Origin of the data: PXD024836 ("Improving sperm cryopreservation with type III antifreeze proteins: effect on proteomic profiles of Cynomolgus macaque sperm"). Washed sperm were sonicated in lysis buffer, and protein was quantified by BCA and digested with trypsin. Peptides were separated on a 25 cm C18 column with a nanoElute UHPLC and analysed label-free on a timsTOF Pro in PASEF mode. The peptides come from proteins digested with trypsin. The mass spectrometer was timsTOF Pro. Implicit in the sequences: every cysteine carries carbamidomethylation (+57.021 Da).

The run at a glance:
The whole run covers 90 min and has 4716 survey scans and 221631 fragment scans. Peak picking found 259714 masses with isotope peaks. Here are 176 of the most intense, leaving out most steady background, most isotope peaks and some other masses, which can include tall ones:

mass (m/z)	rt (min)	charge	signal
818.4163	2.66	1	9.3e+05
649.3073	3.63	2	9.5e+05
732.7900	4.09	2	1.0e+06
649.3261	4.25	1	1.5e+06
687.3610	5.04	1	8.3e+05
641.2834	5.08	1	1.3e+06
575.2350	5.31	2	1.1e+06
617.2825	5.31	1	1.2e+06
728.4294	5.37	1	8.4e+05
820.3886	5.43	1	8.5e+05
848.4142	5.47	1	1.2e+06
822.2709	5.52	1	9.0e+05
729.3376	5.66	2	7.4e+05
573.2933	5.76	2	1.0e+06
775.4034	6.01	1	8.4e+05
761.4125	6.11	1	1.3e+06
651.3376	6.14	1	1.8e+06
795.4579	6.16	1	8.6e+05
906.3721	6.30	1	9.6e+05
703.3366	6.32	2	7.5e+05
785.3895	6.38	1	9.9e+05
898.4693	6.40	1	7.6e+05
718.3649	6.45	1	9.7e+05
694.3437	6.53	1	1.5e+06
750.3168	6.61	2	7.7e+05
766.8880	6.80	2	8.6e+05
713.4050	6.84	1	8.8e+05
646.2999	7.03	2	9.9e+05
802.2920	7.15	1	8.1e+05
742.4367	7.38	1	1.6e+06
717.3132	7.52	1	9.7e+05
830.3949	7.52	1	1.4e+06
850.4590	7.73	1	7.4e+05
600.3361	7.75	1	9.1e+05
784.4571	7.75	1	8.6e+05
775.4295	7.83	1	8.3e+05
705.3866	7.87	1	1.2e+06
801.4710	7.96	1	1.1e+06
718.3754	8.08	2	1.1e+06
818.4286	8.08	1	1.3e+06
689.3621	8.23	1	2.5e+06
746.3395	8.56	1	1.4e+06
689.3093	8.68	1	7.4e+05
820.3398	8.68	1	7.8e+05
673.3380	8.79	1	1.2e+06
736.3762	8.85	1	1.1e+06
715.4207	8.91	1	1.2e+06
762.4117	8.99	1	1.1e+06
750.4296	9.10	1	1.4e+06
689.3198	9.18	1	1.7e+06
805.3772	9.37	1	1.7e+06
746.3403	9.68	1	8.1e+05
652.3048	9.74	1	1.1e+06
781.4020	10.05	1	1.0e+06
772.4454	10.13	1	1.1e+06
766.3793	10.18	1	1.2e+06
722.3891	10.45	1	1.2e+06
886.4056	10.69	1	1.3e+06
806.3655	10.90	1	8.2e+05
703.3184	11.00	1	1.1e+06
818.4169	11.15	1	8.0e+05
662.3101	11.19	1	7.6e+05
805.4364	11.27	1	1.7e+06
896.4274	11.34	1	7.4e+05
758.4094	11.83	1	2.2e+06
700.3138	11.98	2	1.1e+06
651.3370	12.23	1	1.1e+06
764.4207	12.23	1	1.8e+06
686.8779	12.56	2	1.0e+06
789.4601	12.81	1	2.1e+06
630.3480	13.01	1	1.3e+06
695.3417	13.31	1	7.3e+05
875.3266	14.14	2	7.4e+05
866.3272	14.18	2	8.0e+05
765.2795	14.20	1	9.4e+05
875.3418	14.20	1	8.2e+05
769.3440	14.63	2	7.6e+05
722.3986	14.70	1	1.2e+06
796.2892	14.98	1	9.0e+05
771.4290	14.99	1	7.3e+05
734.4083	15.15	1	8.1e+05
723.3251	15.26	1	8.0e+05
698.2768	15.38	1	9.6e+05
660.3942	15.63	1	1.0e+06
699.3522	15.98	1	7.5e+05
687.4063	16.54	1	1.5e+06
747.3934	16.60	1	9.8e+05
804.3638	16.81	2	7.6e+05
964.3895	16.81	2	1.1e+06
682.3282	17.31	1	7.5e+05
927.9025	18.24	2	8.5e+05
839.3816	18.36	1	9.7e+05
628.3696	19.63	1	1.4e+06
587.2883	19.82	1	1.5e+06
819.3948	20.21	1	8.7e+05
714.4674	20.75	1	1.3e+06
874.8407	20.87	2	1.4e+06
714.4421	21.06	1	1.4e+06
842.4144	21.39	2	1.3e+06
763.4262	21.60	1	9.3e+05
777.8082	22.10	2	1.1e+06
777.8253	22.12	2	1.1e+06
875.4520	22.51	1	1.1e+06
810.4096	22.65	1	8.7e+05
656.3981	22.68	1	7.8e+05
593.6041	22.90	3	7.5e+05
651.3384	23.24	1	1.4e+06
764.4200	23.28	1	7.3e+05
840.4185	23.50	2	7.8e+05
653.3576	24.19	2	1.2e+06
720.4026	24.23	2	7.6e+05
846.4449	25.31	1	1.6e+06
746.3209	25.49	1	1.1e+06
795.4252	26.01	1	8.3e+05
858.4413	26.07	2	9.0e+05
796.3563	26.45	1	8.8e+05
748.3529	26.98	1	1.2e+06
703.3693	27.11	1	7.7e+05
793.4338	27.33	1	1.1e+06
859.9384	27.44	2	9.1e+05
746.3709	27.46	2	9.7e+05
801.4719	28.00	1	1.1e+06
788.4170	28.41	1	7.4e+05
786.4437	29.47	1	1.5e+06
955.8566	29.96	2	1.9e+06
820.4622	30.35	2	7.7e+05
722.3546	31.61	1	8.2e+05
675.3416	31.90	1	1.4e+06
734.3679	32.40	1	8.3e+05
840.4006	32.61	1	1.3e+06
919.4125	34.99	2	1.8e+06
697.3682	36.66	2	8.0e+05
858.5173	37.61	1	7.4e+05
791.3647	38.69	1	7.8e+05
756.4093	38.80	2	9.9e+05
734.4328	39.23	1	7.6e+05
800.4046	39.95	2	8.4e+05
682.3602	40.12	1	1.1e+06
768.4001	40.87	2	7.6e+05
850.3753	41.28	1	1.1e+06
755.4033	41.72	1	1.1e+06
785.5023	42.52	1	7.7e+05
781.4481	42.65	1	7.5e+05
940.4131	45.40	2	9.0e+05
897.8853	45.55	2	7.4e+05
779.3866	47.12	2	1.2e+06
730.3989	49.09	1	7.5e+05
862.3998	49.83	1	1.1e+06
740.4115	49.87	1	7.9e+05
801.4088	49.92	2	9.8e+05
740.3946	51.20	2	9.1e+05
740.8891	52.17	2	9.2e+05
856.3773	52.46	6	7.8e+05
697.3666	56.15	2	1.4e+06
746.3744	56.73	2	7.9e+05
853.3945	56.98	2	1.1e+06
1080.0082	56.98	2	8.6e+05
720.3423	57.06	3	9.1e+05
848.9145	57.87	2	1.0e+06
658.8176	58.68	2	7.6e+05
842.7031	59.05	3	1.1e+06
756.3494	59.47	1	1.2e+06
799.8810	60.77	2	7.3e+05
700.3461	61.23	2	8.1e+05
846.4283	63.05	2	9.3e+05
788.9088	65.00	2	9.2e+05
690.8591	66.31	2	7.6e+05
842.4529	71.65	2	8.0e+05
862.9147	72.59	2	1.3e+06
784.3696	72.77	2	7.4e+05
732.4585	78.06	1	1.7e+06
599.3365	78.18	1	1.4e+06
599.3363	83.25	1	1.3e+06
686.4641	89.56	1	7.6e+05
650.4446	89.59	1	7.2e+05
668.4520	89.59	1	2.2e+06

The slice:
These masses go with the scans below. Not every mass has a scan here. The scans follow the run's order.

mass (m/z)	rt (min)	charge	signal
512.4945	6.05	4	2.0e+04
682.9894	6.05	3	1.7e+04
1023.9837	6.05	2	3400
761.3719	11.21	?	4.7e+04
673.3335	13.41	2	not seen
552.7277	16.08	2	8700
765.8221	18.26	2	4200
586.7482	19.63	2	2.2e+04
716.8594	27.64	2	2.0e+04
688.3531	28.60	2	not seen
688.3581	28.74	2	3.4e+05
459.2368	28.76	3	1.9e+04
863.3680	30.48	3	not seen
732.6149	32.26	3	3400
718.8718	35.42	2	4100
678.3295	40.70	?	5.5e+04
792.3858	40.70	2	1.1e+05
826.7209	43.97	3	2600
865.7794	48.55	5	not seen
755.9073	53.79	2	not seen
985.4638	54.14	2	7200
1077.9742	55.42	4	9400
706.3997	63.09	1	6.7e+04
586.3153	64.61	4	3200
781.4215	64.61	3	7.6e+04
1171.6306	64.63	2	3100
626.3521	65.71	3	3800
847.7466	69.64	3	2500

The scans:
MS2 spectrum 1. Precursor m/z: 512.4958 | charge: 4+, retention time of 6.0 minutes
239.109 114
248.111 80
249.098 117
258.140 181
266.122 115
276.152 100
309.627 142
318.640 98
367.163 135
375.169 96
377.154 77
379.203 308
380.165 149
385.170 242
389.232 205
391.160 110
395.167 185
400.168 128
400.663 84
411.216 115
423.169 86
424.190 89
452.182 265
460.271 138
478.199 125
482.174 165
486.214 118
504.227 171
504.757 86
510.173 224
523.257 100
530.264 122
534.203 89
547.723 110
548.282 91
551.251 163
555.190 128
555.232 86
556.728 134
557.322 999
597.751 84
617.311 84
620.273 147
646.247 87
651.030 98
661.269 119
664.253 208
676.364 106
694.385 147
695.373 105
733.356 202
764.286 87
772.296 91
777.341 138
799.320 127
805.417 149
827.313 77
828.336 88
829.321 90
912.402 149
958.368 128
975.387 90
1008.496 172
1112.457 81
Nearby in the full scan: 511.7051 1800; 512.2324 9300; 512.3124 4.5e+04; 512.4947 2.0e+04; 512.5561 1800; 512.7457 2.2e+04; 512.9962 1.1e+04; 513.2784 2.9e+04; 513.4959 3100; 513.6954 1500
Peak annotations: 276.15 = y2, 389.23 = y3, 460.27 = y4, 557.32 = y5, 694.39 = y6, 1008.50 = y9, 504.76 = y9 2+, 379.20 = b3, 617.31 = b5, 777.34 = b6, 258.14 = y2-H2O, 676.36 = y6-H2O, 805.42 = y7-NH3, 380.17 = b6-H2O 2+, 411.22 = internal PALE, 452.18 = internal GEQH, 504.23 = internal HQHT
Match: IHQHTCYVGEQHPALEK, 0.99

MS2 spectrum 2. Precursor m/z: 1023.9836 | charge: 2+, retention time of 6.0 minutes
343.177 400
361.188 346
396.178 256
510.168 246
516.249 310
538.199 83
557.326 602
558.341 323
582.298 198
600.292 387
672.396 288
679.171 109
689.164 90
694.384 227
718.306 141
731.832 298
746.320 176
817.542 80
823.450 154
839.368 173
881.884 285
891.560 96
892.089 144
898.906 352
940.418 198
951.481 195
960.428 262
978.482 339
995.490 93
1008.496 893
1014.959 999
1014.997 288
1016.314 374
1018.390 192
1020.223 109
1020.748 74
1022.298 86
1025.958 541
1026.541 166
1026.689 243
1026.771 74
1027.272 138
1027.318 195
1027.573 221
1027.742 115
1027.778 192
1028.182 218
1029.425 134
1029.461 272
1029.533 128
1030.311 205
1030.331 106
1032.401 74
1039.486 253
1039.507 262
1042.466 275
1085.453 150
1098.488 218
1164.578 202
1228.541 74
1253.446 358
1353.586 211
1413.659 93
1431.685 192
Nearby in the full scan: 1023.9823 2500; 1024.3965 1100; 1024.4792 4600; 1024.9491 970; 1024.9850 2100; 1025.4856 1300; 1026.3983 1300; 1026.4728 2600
Same neutral mass as scan 1, at another charge and at about the same time. The peaks in common include that scan's y5, y6 and y9.
Peak annotations: 557.33 = y5, 694.38 = y6, 951.48 = y8, 1008.50 = y9, 898.91 = y15 2+, 940.42 = b7, 1039.49 = b8, 1353.59 = b11, 1413.66 = y12-NH3, 600.29 = b5-NH3, 1015.00 = precursor-H2O 2+
Match: IHQHTCYVGEQHPALEK, 0.90

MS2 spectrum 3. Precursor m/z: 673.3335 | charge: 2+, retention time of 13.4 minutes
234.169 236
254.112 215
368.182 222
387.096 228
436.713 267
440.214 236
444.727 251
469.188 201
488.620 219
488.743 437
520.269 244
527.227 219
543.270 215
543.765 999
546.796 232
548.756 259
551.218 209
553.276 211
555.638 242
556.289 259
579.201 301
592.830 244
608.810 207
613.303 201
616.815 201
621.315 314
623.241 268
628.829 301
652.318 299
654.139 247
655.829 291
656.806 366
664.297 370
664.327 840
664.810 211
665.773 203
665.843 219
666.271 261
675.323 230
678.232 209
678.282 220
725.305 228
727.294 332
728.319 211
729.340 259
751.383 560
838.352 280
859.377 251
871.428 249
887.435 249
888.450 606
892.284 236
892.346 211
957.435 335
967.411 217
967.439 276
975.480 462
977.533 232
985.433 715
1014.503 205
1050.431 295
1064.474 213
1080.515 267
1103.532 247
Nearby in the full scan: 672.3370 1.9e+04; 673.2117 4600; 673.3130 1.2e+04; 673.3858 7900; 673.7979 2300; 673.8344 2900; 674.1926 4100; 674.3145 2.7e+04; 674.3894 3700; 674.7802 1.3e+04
Peak annotations: 751.38 = y6, 888.45 = y7, 444.73 = y7 2+, 975.48 = y8, 1103.53 = y9, 608.81 = y10 2+, 838.35 = b7, 985.43 = b8, 871.43 = y7-NH3, 543.27 = y9-H2O 2+, 543.77 = y9-NH3 2+, 440.21 = b4-H2O, 967.41 = b8-H2O, 1080.52 = b9-H2O, 957.44 = a8, 664.33 = precursor-H2O 2+, 664.81 = precursor-NH3 2+
Match: ELQSHENFLTK, 0.99

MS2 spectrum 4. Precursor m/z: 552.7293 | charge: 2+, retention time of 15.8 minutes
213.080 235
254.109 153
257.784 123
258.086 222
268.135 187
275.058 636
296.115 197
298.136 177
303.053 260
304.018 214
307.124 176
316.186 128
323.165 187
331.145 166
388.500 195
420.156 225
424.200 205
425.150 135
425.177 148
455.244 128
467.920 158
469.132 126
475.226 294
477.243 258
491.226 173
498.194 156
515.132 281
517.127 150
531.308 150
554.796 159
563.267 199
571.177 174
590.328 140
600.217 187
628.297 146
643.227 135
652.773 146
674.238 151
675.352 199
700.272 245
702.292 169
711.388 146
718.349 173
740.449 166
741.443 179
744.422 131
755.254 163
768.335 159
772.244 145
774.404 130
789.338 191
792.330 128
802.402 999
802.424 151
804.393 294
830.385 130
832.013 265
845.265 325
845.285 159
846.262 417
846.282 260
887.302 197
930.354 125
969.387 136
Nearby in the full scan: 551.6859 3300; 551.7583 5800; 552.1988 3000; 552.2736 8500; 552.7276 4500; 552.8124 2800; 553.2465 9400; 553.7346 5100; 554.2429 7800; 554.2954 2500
Peak annotations: -
Match: unknown

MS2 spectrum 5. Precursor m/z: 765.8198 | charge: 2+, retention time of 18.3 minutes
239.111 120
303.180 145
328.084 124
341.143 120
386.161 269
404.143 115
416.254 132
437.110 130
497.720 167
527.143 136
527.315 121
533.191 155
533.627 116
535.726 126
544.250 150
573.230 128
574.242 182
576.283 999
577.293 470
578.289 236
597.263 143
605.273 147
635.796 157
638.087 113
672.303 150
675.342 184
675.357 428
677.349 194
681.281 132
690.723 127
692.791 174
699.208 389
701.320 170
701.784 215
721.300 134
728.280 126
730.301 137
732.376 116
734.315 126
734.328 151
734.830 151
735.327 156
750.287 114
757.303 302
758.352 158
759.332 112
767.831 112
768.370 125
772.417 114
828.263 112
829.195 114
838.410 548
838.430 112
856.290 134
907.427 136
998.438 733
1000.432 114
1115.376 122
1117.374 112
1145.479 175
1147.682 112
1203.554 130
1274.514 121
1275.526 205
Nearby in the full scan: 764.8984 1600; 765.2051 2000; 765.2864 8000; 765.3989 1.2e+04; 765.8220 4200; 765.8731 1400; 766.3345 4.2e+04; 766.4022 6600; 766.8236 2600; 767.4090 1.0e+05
Peak annotations: 303.18 = y2, 416.25 = y3, 576.28 = y4, 675.36 = y5, 838.43 = y6, 998.44 = y7, 1145.48 = y8, 573.23 = y8 2+, 1274.51 = y9, 701.78 = y10 2+, 730.30 = y11 2+, 386.16 = b4, 533.19 = b5, 856.29 = b7, 1115.38 = b9, 692.79 = y10-H2O 2+, 721.30 = y11-H2O 2+, 239.11 = b3-H2O, 757.30 = precursor-NH3 2+, 437.11 = internal EM(+15.99)C
Match: AGQEM(+15.99)CYVCLQR, 0.99

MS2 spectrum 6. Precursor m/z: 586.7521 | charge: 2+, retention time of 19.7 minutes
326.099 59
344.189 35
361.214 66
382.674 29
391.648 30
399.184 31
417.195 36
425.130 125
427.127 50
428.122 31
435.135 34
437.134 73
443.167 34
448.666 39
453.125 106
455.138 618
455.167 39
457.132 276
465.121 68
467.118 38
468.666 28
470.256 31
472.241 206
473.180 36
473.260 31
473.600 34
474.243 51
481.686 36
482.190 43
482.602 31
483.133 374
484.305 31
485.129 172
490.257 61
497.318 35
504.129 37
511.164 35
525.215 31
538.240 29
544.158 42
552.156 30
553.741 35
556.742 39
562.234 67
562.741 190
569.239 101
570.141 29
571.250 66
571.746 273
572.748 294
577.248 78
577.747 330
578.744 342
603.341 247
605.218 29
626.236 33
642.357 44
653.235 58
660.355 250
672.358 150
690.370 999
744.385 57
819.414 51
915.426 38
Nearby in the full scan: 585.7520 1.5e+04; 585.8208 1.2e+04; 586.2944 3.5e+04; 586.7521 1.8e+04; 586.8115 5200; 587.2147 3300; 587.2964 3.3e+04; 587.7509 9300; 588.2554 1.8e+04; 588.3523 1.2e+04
Peak annotations: 577.75 = precursor-H2O 2+
Match: TSCM(+15.99)PSSKMK, 0.40; else TSCMPSSKM(+15.99)K, 0.10

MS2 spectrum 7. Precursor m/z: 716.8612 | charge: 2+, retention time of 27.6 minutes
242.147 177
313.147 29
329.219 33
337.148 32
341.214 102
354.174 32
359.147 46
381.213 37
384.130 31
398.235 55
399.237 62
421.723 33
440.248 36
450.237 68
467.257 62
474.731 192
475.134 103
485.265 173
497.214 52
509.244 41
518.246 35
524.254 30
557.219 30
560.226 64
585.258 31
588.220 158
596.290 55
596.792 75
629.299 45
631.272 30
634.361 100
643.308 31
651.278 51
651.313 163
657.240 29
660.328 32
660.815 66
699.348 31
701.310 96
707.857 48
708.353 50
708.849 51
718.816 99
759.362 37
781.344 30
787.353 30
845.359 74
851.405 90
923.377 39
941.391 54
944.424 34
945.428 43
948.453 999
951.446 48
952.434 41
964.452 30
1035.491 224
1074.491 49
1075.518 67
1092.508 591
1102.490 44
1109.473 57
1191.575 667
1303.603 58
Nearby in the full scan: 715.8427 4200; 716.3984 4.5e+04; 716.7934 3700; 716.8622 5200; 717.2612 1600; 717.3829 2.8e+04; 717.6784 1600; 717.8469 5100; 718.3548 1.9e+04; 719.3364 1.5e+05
Peak annotations: 634.36 = y5, 851.41 = y7, 948.45 = y8, 474.73 = y8 2+, 1035.49 = y9, 518.25 = y9 2+, 1092.51 = y10, 1191.58 = y11, 596.29 = y11 2+, 242.15 = b2, 341.21 = b3, 398.24 = b4, 485.27 = b5, 509.24 = y9-H2O 2+, 1074.49 = y10-H2O, 651.31 = y12-H2O 2+, 381.21 = b4-NH3, 467.26 = b5-H2O, 941.39 = b9-H2O, 707.86 = precursor-H2O 2+, 708.35 = precursor-NH3 2+, 475.13 = internal PGCC, 588.22 = internal PGCCI, 596.79 = y11 2+ M+1, 708.85 = precursor-NH3 2+ M+1
Match: IQVGSPGCCIITK, 0.99

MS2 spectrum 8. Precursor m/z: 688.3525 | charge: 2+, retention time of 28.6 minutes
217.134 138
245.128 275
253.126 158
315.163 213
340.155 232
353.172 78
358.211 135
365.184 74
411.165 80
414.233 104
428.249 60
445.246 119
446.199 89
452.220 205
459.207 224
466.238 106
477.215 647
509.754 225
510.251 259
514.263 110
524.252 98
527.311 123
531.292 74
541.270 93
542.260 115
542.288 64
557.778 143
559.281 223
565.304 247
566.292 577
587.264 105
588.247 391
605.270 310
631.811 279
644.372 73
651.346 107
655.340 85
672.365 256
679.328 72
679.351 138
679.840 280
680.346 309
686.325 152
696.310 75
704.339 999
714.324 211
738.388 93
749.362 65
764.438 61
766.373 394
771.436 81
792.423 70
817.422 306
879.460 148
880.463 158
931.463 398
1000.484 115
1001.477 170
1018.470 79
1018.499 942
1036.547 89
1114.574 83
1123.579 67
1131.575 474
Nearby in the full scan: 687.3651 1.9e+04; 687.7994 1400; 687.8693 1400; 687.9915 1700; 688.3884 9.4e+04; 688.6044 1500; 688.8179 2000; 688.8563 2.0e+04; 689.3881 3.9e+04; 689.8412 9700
Peak annotations: 253.13 = y2, 340.16 = y3, 477.22 = y4, 605.27 = y5, 704.34 = y6, 817.42 = y7, 931.46 = y8, 466.24 = y8 2+, 1018.50 = y9, 509.75 = y9 2+, 1131.58 = y10, 566.29 = y10 2+, 631.81 = y11 2+, 245.13 = b2, 358.21 = b3, 445.25 = b4, 559.28 = b5, 672.37 = b6, 771.44 = b7, 1036.55 = b9, 1123.58 = b10, 459.21 = y4-H2O, 587.26 = y5-H2O, 588.25 = y5-NH3, 686.33 = y6-H2O, 1000.48 = y9-H2O, 1001.48 = y9-NH3, 557.78 = y10-NH3 2+, 541.27 = b5-H2O, 542.26 = b5-NH3, 655.34 = b6-NH3, 217.13 = a2, 531.29 = a5, 644.37 = a6, 679.35 = precursor-H2O 2+, 679.84 = precursor-NH3 2+, 315.16 = internal ISN, 414.23 = internal SNIV, 446.20 = internal MISN, 452.22 = internal VQHS, 510.25 = y9 2+ M+1, 680.35 = precursor-NH3 2+ M+1
Match: LMISNIVQHSPH, 0.99

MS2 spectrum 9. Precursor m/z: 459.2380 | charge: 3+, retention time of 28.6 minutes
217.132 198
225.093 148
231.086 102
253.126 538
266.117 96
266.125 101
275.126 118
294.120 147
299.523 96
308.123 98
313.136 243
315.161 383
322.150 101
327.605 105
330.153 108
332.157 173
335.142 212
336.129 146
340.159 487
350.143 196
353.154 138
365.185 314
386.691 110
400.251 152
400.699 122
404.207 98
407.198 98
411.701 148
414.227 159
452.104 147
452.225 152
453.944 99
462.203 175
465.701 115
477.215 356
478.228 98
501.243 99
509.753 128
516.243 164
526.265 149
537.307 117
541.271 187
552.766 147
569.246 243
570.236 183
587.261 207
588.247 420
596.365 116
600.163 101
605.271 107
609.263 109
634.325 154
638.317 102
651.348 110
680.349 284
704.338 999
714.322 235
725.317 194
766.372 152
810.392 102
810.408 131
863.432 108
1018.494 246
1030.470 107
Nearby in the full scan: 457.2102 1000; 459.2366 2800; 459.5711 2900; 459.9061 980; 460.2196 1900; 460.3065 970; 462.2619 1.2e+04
Same neutral mass as scan 8, in a different charge state and at about the same time. Shared peaks include that scan's y2, y3, y4, y5, y6, y9 and y9 2+.
Peak annotations: 253.13 = y2, 340.16 = y3, 477.22 = y4, 605.27 = y5, 704.34 = y6, 1018.49 = y9, 509.75 = y9 2+, 322.15 = y3-H2O, 587.26 = y5-H2O, 588.25 = y5-NH3, 400.70 = y7-NH3 2+, 501.24 = y9-NH3 2+, 541.27 = b5-H2O, 217.13 = a2, 315.16 = internal ISN, 332.16 = internal MIS, 335.14 = internal QHS-H2O, 353.15 = internal QHS, 414.23 = internal SNIV
Match: LMISNIVQHSPH, 0.99

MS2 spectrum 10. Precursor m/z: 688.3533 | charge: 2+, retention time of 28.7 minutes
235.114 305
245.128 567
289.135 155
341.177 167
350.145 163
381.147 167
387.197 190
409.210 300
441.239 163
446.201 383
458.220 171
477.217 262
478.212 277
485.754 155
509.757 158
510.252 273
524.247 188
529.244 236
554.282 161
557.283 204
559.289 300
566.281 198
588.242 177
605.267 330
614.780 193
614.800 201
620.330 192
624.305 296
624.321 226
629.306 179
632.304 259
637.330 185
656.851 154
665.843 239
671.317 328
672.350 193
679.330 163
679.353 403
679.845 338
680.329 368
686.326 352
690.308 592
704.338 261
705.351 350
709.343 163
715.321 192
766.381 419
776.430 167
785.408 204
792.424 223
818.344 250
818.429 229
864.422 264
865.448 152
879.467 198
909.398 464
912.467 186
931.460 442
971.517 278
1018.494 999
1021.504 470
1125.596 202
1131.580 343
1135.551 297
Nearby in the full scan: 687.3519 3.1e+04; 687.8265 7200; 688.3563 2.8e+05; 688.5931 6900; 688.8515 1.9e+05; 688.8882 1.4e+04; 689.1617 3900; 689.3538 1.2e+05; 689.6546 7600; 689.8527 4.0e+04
Same neutral mass as scan 9, at another charge and at about the same time. Shared peaks include that scan's y4, y5, y6, y9 and y9 2+.
Peak annotations: 477.22 = y4, 605.27 = y5, 704.34 = y6, 409.21 = y7 2+, 931.46 = y8, 1018.49 = y9, 509.76 = y9 2+, 1131.58 = y10, 566.28 = y10 2+, 245.13 = b2, 559.29 = b5, 235.11 = y2-H2O, 588.24 = y5-NH3, 686.33 = y6-H2O, 557.28 = y10-H2O 2+, 679.35 = precursor-H2O 2+, 679.85 = precursor-NH3 2+, 446.20 = internal MISN
Match: LMISNIVQHSPH, 0.99

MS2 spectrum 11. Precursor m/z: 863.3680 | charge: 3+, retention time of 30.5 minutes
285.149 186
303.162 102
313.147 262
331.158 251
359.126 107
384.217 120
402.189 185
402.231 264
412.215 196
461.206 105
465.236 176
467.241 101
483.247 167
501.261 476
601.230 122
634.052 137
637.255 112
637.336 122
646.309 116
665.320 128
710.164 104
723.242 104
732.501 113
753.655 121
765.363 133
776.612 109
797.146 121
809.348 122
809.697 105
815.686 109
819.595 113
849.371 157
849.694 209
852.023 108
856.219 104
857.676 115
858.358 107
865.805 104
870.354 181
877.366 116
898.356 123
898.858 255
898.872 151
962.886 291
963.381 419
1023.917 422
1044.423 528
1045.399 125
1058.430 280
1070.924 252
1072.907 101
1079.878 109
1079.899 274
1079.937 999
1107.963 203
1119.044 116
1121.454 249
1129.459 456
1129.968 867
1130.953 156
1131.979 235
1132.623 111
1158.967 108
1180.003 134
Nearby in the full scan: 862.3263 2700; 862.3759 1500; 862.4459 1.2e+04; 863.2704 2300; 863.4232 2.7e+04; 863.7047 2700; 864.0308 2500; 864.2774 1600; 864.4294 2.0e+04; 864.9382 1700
Peak annotations: 962.89 = y14 2+, 1044.42 = y15 2+, 1079.94 = y16 2+, 1129.46 = y17 2+, 331.16 = b4, 501.26 = b6, 1070.92 = y16-H2O 2+, 313.15 = b4-H2O, 412.22 = b5-H2O, 483.25 = b6-H2O, 646.31 = b7-H2O, 303.16 = a4, 963.38 = y14 2+ M+1, 1129.97 = y17 2+ M+1
Match: GSSVVAYEGQSWHDYCFHCKK(+43.01), 0.20; else GSSVVAYEGQSWHDYCFHCK(+43.01)K, 0.15

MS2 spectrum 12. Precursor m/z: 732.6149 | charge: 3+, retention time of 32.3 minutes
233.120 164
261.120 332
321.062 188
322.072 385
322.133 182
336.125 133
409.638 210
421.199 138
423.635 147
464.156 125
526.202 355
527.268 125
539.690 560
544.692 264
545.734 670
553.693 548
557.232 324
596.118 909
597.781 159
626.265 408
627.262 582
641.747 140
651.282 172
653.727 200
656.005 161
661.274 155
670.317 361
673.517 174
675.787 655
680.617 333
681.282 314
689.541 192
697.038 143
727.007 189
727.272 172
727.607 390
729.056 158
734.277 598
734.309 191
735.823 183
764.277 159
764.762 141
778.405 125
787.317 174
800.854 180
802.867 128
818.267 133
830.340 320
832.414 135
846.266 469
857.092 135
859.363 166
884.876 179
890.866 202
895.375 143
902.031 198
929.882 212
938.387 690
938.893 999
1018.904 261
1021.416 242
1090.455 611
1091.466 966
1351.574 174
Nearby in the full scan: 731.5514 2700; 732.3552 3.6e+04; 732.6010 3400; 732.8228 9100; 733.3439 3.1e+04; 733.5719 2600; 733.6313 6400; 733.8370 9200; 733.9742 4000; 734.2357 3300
Peak annotations: 557.23 = y4, 670.32 = y5, 830.34 = y6, 1090.46 = y8, 545.73 = y8 2+, 627.26 = y9 2+, 675.79 = y10 2+, 800.85 = y12 2+, 938.39 = y14 2+, 321.06 = b2, 596.12 = b4, 846.27 = b6, 423.64 = b6 2+, 553.69 = b8 2+, 929.88 = y14-NH3 2+, 544.69 = b8-H2O 2+, 818.27 = a6, 526.20 = internal CDLH, 938.89 = y14 2+ M+1
Match: CCCDLHPYPYCLCYSK, 0.99

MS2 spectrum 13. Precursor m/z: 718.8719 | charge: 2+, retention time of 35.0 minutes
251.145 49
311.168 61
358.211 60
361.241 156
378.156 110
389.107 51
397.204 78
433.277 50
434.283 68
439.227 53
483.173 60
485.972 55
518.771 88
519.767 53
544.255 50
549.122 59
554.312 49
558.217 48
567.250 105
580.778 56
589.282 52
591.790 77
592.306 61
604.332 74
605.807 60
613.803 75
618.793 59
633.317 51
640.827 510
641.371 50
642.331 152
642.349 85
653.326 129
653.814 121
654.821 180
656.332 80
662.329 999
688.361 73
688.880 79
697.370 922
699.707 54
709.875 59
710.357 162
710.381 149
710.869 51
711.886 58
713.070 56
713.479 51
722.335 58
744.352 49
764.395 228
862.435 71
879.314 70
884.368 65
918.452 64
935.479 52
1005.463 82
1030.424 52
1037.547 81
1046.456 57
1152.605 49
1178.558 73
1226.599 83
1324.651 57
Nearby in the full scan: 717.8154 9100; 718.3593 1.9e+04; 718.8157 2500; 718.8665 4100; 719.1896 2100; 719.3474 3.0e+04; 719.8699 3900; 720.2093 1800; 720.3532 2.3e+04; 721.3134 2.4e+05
Peak annotations: 361.24 = y3, 764.40 = y7, 935.48 = y8, 1226.60 = y11, 613.80 = y11 2+, 662.33 = y12 2+, 358.21 = b3, 1005.46 = b9, 589.28 = b11 2+, 918.45 = y8-NH3, 653.33 = y12-H2O 2+, 653.81 = y12-NH3 2+, 656.33 = b6-NH3, 580.78 = b11-NH3 2+, 709.88 = precursor-H2O 2+, 710.36 = precursor-NH3 2+
Match: IPFGSK(+43.01)SNMATLK, 0.85

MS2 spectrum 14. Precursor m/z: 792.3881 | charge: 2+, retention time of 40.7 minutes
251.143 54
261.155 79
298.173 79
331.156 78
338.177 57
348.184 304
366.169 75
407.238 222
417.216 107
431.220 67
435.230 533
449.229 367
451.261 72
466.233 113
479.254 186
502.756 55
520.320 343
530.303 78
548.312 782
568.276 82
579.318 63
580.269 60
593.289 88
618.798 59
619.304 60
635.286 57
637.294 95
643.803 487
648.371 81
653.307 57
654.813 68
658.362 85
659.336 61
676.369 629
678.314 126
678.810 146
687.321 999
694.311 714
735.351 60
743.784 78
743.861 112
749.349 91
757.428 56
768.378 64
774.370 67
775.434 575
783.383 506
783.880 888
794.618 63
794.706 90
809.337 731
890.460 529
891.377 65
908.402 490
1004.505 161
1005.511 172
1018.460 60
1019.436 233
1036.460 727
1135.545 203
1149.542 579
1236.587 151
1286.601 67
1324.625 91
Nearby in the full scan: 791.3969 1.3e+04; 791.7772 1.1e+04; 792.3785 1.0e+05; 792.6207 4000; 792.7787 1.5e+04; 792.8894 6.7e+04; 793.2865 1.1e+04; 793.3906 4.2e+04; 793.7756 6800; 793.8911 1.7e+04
Peak annotations: 261.16 = y2, 348.18 = y3, 449.23 = y4, 580.27 = y5, 637.29 = y6, 694.31 = y7, 809.34 = y8, 908.40 = y9, 1036.46 = y10, 1149.54 = y11, 1286.60 = y12, 643.80 = y12 2+, 687.32 = y13 2+, 743.86 = y14 2+, 298.17 = b3, 435.23 = b4, 548.31 = b5, 676.37 = b6, 775.43 = b7, 890.46 = b8, 1004.51 = b10, 502.76 = b10 2+, 1135.55 = b11, 568.28 = b11 2+, 1236.59 = b12, 618.80 = b12 2+, 331.16 = y3-NH3, 431.22 = y4-H2O, 891.38 = y9-NH3, 1018.46 = y10-H2O, 1019.44 = y10-NH3, 635.29 = y12-NH3 2+, 678.31 = y13-H2O 2+, 678.81 = y13-NH3 2+, 735.35 = y14-NH3 2+, 417.22 = b4-H2O, 530.30 = b5-H2O, 658.36 = b6-H2O, 757.43 = b7-H2O, 653.31 = b13-H2O 2+, 407.24 = a4, 520.32 = a5, 648.37 = a6, 783.38 = precursor-H2O 2+, 783.88 = precursor-NH3 2+, 338.18 = internal LSH, 451.26 = internal LSHL, 466.23 = internal SHLQ, 619.30 = b12 2+ M+1, 1005.51 = b10 M+1
Match: PLSHLQVDGGMTSNK, 0.99

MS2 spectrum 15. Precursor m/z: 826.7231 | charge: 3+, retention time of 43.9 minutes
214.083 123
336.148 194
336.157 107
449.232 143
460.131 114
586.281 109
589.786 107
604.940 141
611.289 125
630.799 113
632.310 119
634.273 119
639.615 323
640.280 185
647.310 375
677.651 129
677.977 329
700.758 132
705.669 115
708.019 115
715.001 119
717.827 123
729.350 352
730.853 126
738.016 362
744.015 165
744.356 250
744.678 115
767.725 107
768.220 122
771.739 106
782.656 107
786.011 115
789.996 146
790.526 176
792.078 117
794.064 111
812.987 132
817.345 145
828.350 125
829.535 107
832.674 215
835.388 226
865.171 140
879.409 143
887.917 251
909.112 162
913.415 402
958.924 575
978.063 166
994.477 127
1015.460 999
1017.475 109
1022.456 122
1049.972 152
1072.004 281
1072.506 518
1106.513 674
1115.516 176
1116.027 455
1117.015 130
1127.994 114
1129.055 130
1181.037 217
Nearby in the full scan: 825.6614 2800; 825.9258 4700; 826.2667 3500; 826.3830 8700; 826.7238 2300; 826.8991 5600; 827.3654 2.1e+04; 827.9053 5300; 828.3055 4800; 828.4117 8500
Peak annotations: 336.16 = y3, 449.23 = y4, 994.48 = b9, 729.35 = b13 2+, 835.39 = b15 2+, 958.92 = b17 2+, 1015.46 = b18 2+, 1072.00 = b19 2+, 1115.52 = b20 2+, 1181.04 = b21 2+, 1106.51 = b20-H2O 2+, 1072.51 = b19 2+ M+1, 1116.03 = b20 2+ M+1
Match: IQHSITAQDHQPTPDSCIISMV, 0.90

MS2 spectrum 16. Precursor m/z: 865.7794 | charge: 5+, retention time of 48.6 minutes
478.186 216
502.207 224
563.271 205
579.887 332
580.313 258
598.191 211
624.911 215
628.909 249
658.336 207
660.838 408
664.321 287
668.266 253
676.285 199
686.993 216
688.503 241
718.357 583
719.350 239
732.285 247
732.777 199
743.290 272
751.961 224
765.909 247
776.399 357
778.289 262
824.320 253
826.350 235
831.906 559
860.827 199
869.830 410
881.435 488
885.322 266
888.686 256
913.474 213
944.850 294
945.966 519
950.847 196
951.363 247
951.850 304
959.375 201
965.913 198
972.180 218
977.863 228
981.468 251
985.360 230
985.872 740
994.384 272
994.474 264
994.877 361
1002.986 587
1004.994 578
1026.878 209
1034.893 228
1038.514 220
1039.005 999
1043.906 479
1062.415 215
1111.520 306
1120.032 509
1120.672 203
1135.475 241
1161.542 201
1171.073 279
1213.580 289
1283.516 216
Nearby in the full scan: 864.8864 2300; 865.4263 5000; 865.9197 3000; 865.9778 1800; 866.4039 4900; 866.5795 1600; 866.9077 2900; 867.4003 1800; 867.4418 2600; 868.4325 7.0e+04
Peak annotations: 660.84 = y10 2+, 718.36 = y11 2+, 831.91 = y13 2+, 881.44 = y14 2+, 1002.99 = y16 2+, 1038.51 = y17 2+, 1120.03 = y18 2+, 502.21 = b5, 732.29 = b14 2+, 950.85 = b17 2+, 994.38 = b18 2+, 1043.91 = b19 2+, 765.91 = y12-H2O 2+, 994.47 = y16-NH3 2+, 1111.52 = y18-NH3 2+, 860.83 = b16-NH3 2+, 985.36 = b18-H2O 2+, 985.87 = b18-NH3 2+, 1034.89 = b19-H2O 2+, 478.19 = internal YADQ, 994.88 = b18 2+ M+1
Match: VGDTEGEYHTASSENCYSVYADQVNIDYLM(+15.99)NRPQNLR, 0.90

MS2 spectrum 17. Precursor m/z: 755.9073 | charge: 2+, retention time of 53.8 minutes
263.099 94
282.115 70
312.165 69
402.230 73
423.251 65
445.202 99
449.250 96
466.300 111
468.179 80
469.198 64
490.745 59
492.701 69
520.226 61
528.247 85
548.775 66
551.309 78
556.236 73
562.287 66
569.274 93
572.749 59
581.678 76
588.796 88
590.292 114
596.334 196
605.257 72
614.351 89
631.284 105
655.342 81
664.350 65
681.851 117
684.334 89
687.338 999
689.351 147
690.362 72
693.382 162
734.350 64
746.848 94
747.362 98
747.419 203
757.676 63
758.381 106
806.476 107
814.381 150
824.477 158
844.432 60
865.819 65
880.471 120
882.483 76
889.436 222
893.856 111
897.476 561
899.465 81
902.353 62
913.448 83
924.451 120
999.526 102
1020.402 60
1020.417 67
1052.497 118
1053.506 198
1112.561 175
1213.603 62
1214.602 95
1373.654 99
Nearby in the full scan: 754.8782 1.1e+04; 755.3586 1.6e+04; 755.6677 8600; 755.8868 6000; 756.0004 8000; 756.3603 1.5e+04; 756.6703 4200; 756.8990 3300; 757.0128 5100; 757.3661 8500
Peak annotations: 590.29 = y5, 687.34 = y6, 897.48 = y8, 1112.56 = y10, 1213.60 = y11, 614.35 = b6, 824.48 = b8, 690.36 = b13 2+, 655.34 = y12-NH3 2+, 596.33 = b6-H2O, 693.38 = b7-H2O, 806.48 = b8-H2O, 681.85 = b13-NH3 2+
Match: IALTNTPIPGTYHL, 0.90

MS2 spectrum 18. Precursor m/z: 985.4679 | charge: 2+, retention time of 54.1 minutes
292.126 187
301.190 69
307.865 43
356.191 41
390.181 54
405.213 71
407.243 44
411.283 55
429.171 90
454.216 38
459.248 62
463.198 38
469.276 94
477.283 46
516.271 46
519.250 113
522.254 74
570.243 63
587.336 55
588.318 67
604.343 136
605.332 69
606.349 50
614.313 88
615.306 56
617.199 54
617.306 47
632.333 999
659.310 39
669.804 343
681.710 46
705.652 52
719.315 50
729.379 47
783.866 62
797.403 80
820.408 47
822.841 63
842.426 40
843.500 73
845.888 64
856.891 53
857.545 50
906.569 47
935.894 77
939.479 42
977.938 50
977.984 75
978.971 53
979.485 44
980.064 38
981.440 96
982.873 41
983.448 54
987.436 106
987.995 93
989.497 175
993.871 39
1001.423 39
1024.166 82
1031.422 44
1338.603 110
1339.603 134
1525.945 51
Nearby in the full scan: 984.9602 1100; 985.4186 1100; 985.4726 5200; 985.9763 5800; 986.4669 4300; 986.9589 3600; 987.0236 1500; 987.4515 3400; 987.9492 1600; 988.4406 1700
Peak annotations: 981.44 = y8, 1338.60 = y11, 669.80 = y11 2+, 292.13 = b2, 405.21 = b3, 519.25 = b4, 632.33 = b5, 729.38 = b6, 989.50 = b8, 615.31 = b5-NH3, 604.34 = a5, 356.19 = internal QLN, 1339.60 = y11 M+1
Match: YQLNLPPYPDTACVYR, 0.90

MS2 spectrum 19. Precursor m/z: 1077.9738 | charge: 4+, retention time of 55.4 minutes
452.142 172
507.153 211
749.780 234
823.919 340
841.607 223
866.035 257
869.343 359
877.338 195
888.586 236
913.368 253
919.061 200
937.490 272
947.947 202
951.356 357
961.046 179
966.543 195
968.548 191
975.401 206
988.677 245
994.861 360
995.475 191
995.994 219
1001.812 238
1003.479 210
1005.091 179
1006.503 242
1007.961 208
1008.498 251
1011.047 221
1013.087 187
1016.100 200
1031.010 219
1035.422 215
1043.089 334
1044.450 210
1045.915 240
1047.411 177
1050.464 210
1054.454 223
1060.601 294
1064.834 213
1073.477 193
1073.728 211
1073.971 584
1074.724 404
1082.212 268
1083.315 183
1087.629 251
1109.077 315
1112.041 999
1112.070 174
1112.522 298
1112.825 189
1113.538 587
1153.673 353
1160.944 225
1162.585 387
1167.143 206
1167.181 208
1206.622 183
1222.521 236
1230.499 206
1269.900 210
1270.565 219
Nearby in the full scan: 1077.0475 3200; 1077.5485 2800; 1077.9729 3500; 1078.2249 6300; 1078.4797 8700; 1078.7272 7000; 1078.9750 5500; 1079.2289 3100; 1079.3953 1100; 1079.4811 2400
Peak annotations: 823.92 = y13 2+, 937.49 = y15 2+, 1112.04 = y18 2+, 1050.46 = y26 3+, 1269.90 = y32 3+, 869.34 = b16 2+, 1160.94 = b21 2+, 1035.42 = b19-NH3 2+, 1073.48 = precursor-H2O 4+, 1073.73 = precursor-NH3 4+, 1073.97 = precursor-NH3 4+ M+1
Match: VGDTEGEYHTASSENCYSVYADQVNIDYLMNRPQNLR, 0.60

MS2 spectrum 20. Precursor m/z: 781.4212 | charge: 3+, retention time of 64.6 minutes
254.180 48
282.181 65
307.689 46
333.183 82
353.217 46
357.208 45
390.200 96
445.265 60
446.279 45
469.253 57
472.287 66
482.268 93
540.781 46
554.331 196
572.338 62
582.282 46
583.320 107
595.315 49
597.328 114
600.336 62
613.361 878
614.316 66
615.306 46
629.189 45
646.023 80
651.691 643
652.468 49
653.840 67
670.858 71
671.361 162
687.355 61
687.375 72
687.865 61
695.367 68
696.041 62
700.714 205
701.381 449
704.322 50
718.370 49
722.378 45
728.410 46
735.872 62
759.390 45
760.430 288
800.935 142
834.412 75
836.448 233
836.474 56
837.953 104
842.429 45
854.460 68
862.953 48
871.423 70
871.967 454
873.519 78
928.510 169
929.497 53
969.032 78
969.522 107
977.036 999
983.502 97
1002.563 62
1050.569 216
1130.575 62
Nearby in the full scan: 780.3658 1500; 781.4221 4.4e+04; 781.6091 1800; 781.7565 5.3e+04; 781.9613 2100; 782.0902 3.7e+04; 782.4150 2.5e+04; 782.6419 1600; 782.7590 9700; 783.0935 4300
Peak annotations: 445.27 = y4, 613.36 = y6, 760.43 = y7, 873.52 = y8, 687.38 = y12 2+, 800.94 = y14 2+, 836.45 = y15 2+, 871.97 = y16 2+, 928.51 = y17 2+, 977.04 = y18 2+, 651.69 = y18 3+, 1050.57 = y19 2+, 700.71 = y19 3+, 390.20 = b3, 600.34 = b5, 969.52 = b9, 671.36 = b12 2+, 357.21 = y3-NH3, 862.95 = y16-H2O 2+, 572.34 = a5, 282.18 = internal PIA, 353.22 = internal PIAA
Match: ELFPIAAQVDKEQLFPAAQVK, 0.99

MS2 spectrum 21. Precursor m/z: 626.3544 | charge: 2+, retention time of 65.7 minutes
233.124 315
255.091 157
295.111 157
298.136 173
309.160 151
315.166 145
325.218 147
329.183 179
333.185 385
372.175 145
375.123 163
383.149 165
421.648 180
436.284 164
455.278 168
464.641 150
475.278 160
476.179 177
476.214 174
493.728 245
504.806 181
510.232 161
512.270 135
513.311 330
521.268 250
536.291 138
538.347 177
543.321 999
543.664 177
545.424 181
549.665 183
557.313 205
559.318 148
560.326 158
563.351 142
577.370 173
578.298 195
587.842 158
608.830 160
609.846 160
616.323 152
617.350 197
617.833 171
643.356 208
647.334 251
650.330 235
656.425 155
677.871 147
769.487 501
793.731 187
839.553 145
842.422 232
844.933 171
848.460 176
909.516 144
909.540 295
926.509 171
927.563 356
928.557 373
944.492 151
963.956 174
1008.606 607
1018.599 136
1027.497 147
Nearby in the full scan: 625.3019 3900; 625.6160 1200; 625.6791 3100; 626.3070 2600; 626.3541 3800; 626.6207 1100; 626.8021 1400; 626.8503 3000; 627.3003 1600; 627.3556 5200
Peak annotations: 333.19 = y2, 543.32 = y4, 769.49 = y6, 909.54 = y8, 455.28 = y8 2+, 1008.61 = y9, 504.81 = y9 2+, 560.33 = y10-NH3 2+, 383.15 = b4-NH3, 315.17 = a3, 617.35 = precursor-H2O 2+, 617.83 = precursor-NH3 2+
Match: DQVGT(-18.01)LLPLWK, 0.55; else D(-18.01)QVGTLLPLWK, 0.05

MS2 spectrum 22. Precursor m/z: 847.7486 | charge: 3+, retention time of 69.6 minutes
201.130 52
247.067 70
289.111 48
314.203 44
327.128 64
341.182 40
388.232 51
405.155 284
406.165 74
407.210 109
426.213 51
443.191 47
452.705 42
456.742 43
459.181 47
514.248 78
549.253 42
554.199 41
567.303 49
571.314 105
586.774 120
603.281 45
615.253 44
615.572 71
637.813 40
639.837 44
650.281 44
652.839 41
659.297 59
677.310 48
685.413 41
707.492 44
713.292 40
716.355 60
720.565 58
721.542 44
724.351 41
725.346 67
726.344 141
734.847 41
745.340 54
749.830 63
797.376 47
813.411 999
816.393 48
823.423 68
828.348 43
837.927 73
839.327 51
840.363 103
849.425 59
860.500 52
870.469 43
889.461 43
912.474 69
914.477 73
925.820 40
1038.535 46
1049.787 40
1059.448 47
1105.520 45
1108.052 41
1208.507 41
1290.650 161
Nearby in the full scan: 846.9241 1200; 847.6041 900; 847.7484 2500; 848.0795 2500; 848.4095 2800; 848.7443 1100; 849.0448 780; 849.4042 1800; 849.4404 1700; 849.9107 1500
Peak annotations: 388.23 = y3, 716.36 = y6, 813.41 = y7, 407.21 = y7 2+, 912.47 = y8, 456.74 = y8 2+, 1108.05 = y20 2+, 327.13 = b2, 840.36 = b7, 406.17 = b3-H2O, 314.20 = internal SIL, 514.25 = internal PTDSI
Match: YYPTDSIPEYSSILVPNVDNVR, 0.85

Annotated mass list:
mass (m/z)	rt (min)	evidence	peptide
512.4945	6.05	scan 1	IHQHTCYVGEQHPALEK
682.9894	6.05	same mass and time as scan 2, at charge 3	IHQHTCYVGEQHPALEK
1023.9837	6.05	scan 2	IHQHTCYVGEQHPALEK
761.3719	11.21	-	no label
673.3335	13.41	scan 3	ELQSHENFLTK
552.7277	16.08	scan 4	no label
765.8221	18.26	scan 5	AGQEM(+15.99)CYVCLQR
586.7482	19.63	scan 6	TSCM(+15.99)PSSKMK (only a guess)
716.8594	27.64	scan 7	IQVGSPGCCIITK
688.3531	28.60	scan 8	LMISNIVQHSPH
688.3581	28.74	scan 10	LMISNIVQHSPH
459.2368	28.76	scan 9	LMISNIVQHSPH
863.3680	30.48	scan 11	GSSVVAYEGQSWHDYCFHCKK(+43.01) (only a guess)
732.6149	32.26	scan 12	CCCDLHPYPYCLCYSK
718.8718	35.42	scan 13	IPFGSK(+43.01)SNMATLK
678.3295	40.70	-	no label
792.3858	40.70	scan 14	PLSHLQVDGGMTSNK
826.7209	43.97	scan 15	IQHSITAQDHQPTPDSCIISMV
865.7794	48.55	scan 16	VGDTEGEYHTASSENCYSVYADQVNIDYLM(+15.99)NRPQNLR
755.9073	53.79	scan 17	IALTNTPIPGTYHL
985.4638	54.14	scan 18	YQLNLPPYPDTACVYR
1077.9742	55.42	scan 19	VGDTEGEYHTASSENCYSVYADQVNIDYLMNRPQNLR (uncertain)
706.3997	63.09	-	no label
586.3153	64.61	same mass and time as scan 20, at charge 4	ELFPIAAQVDKEQLFPAAQVK
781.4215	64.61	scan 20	ELFPIAAQVDKEQLFPAAQVK
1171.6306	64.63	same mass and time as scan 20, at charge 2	ELFPIAAQVDKEQLFPAAQVK
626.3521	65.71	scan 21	DQVGT(-18.01)LLPLWK (uncertain)
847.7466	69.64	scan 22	YYPTDSIPEYSSILVPNVDNVR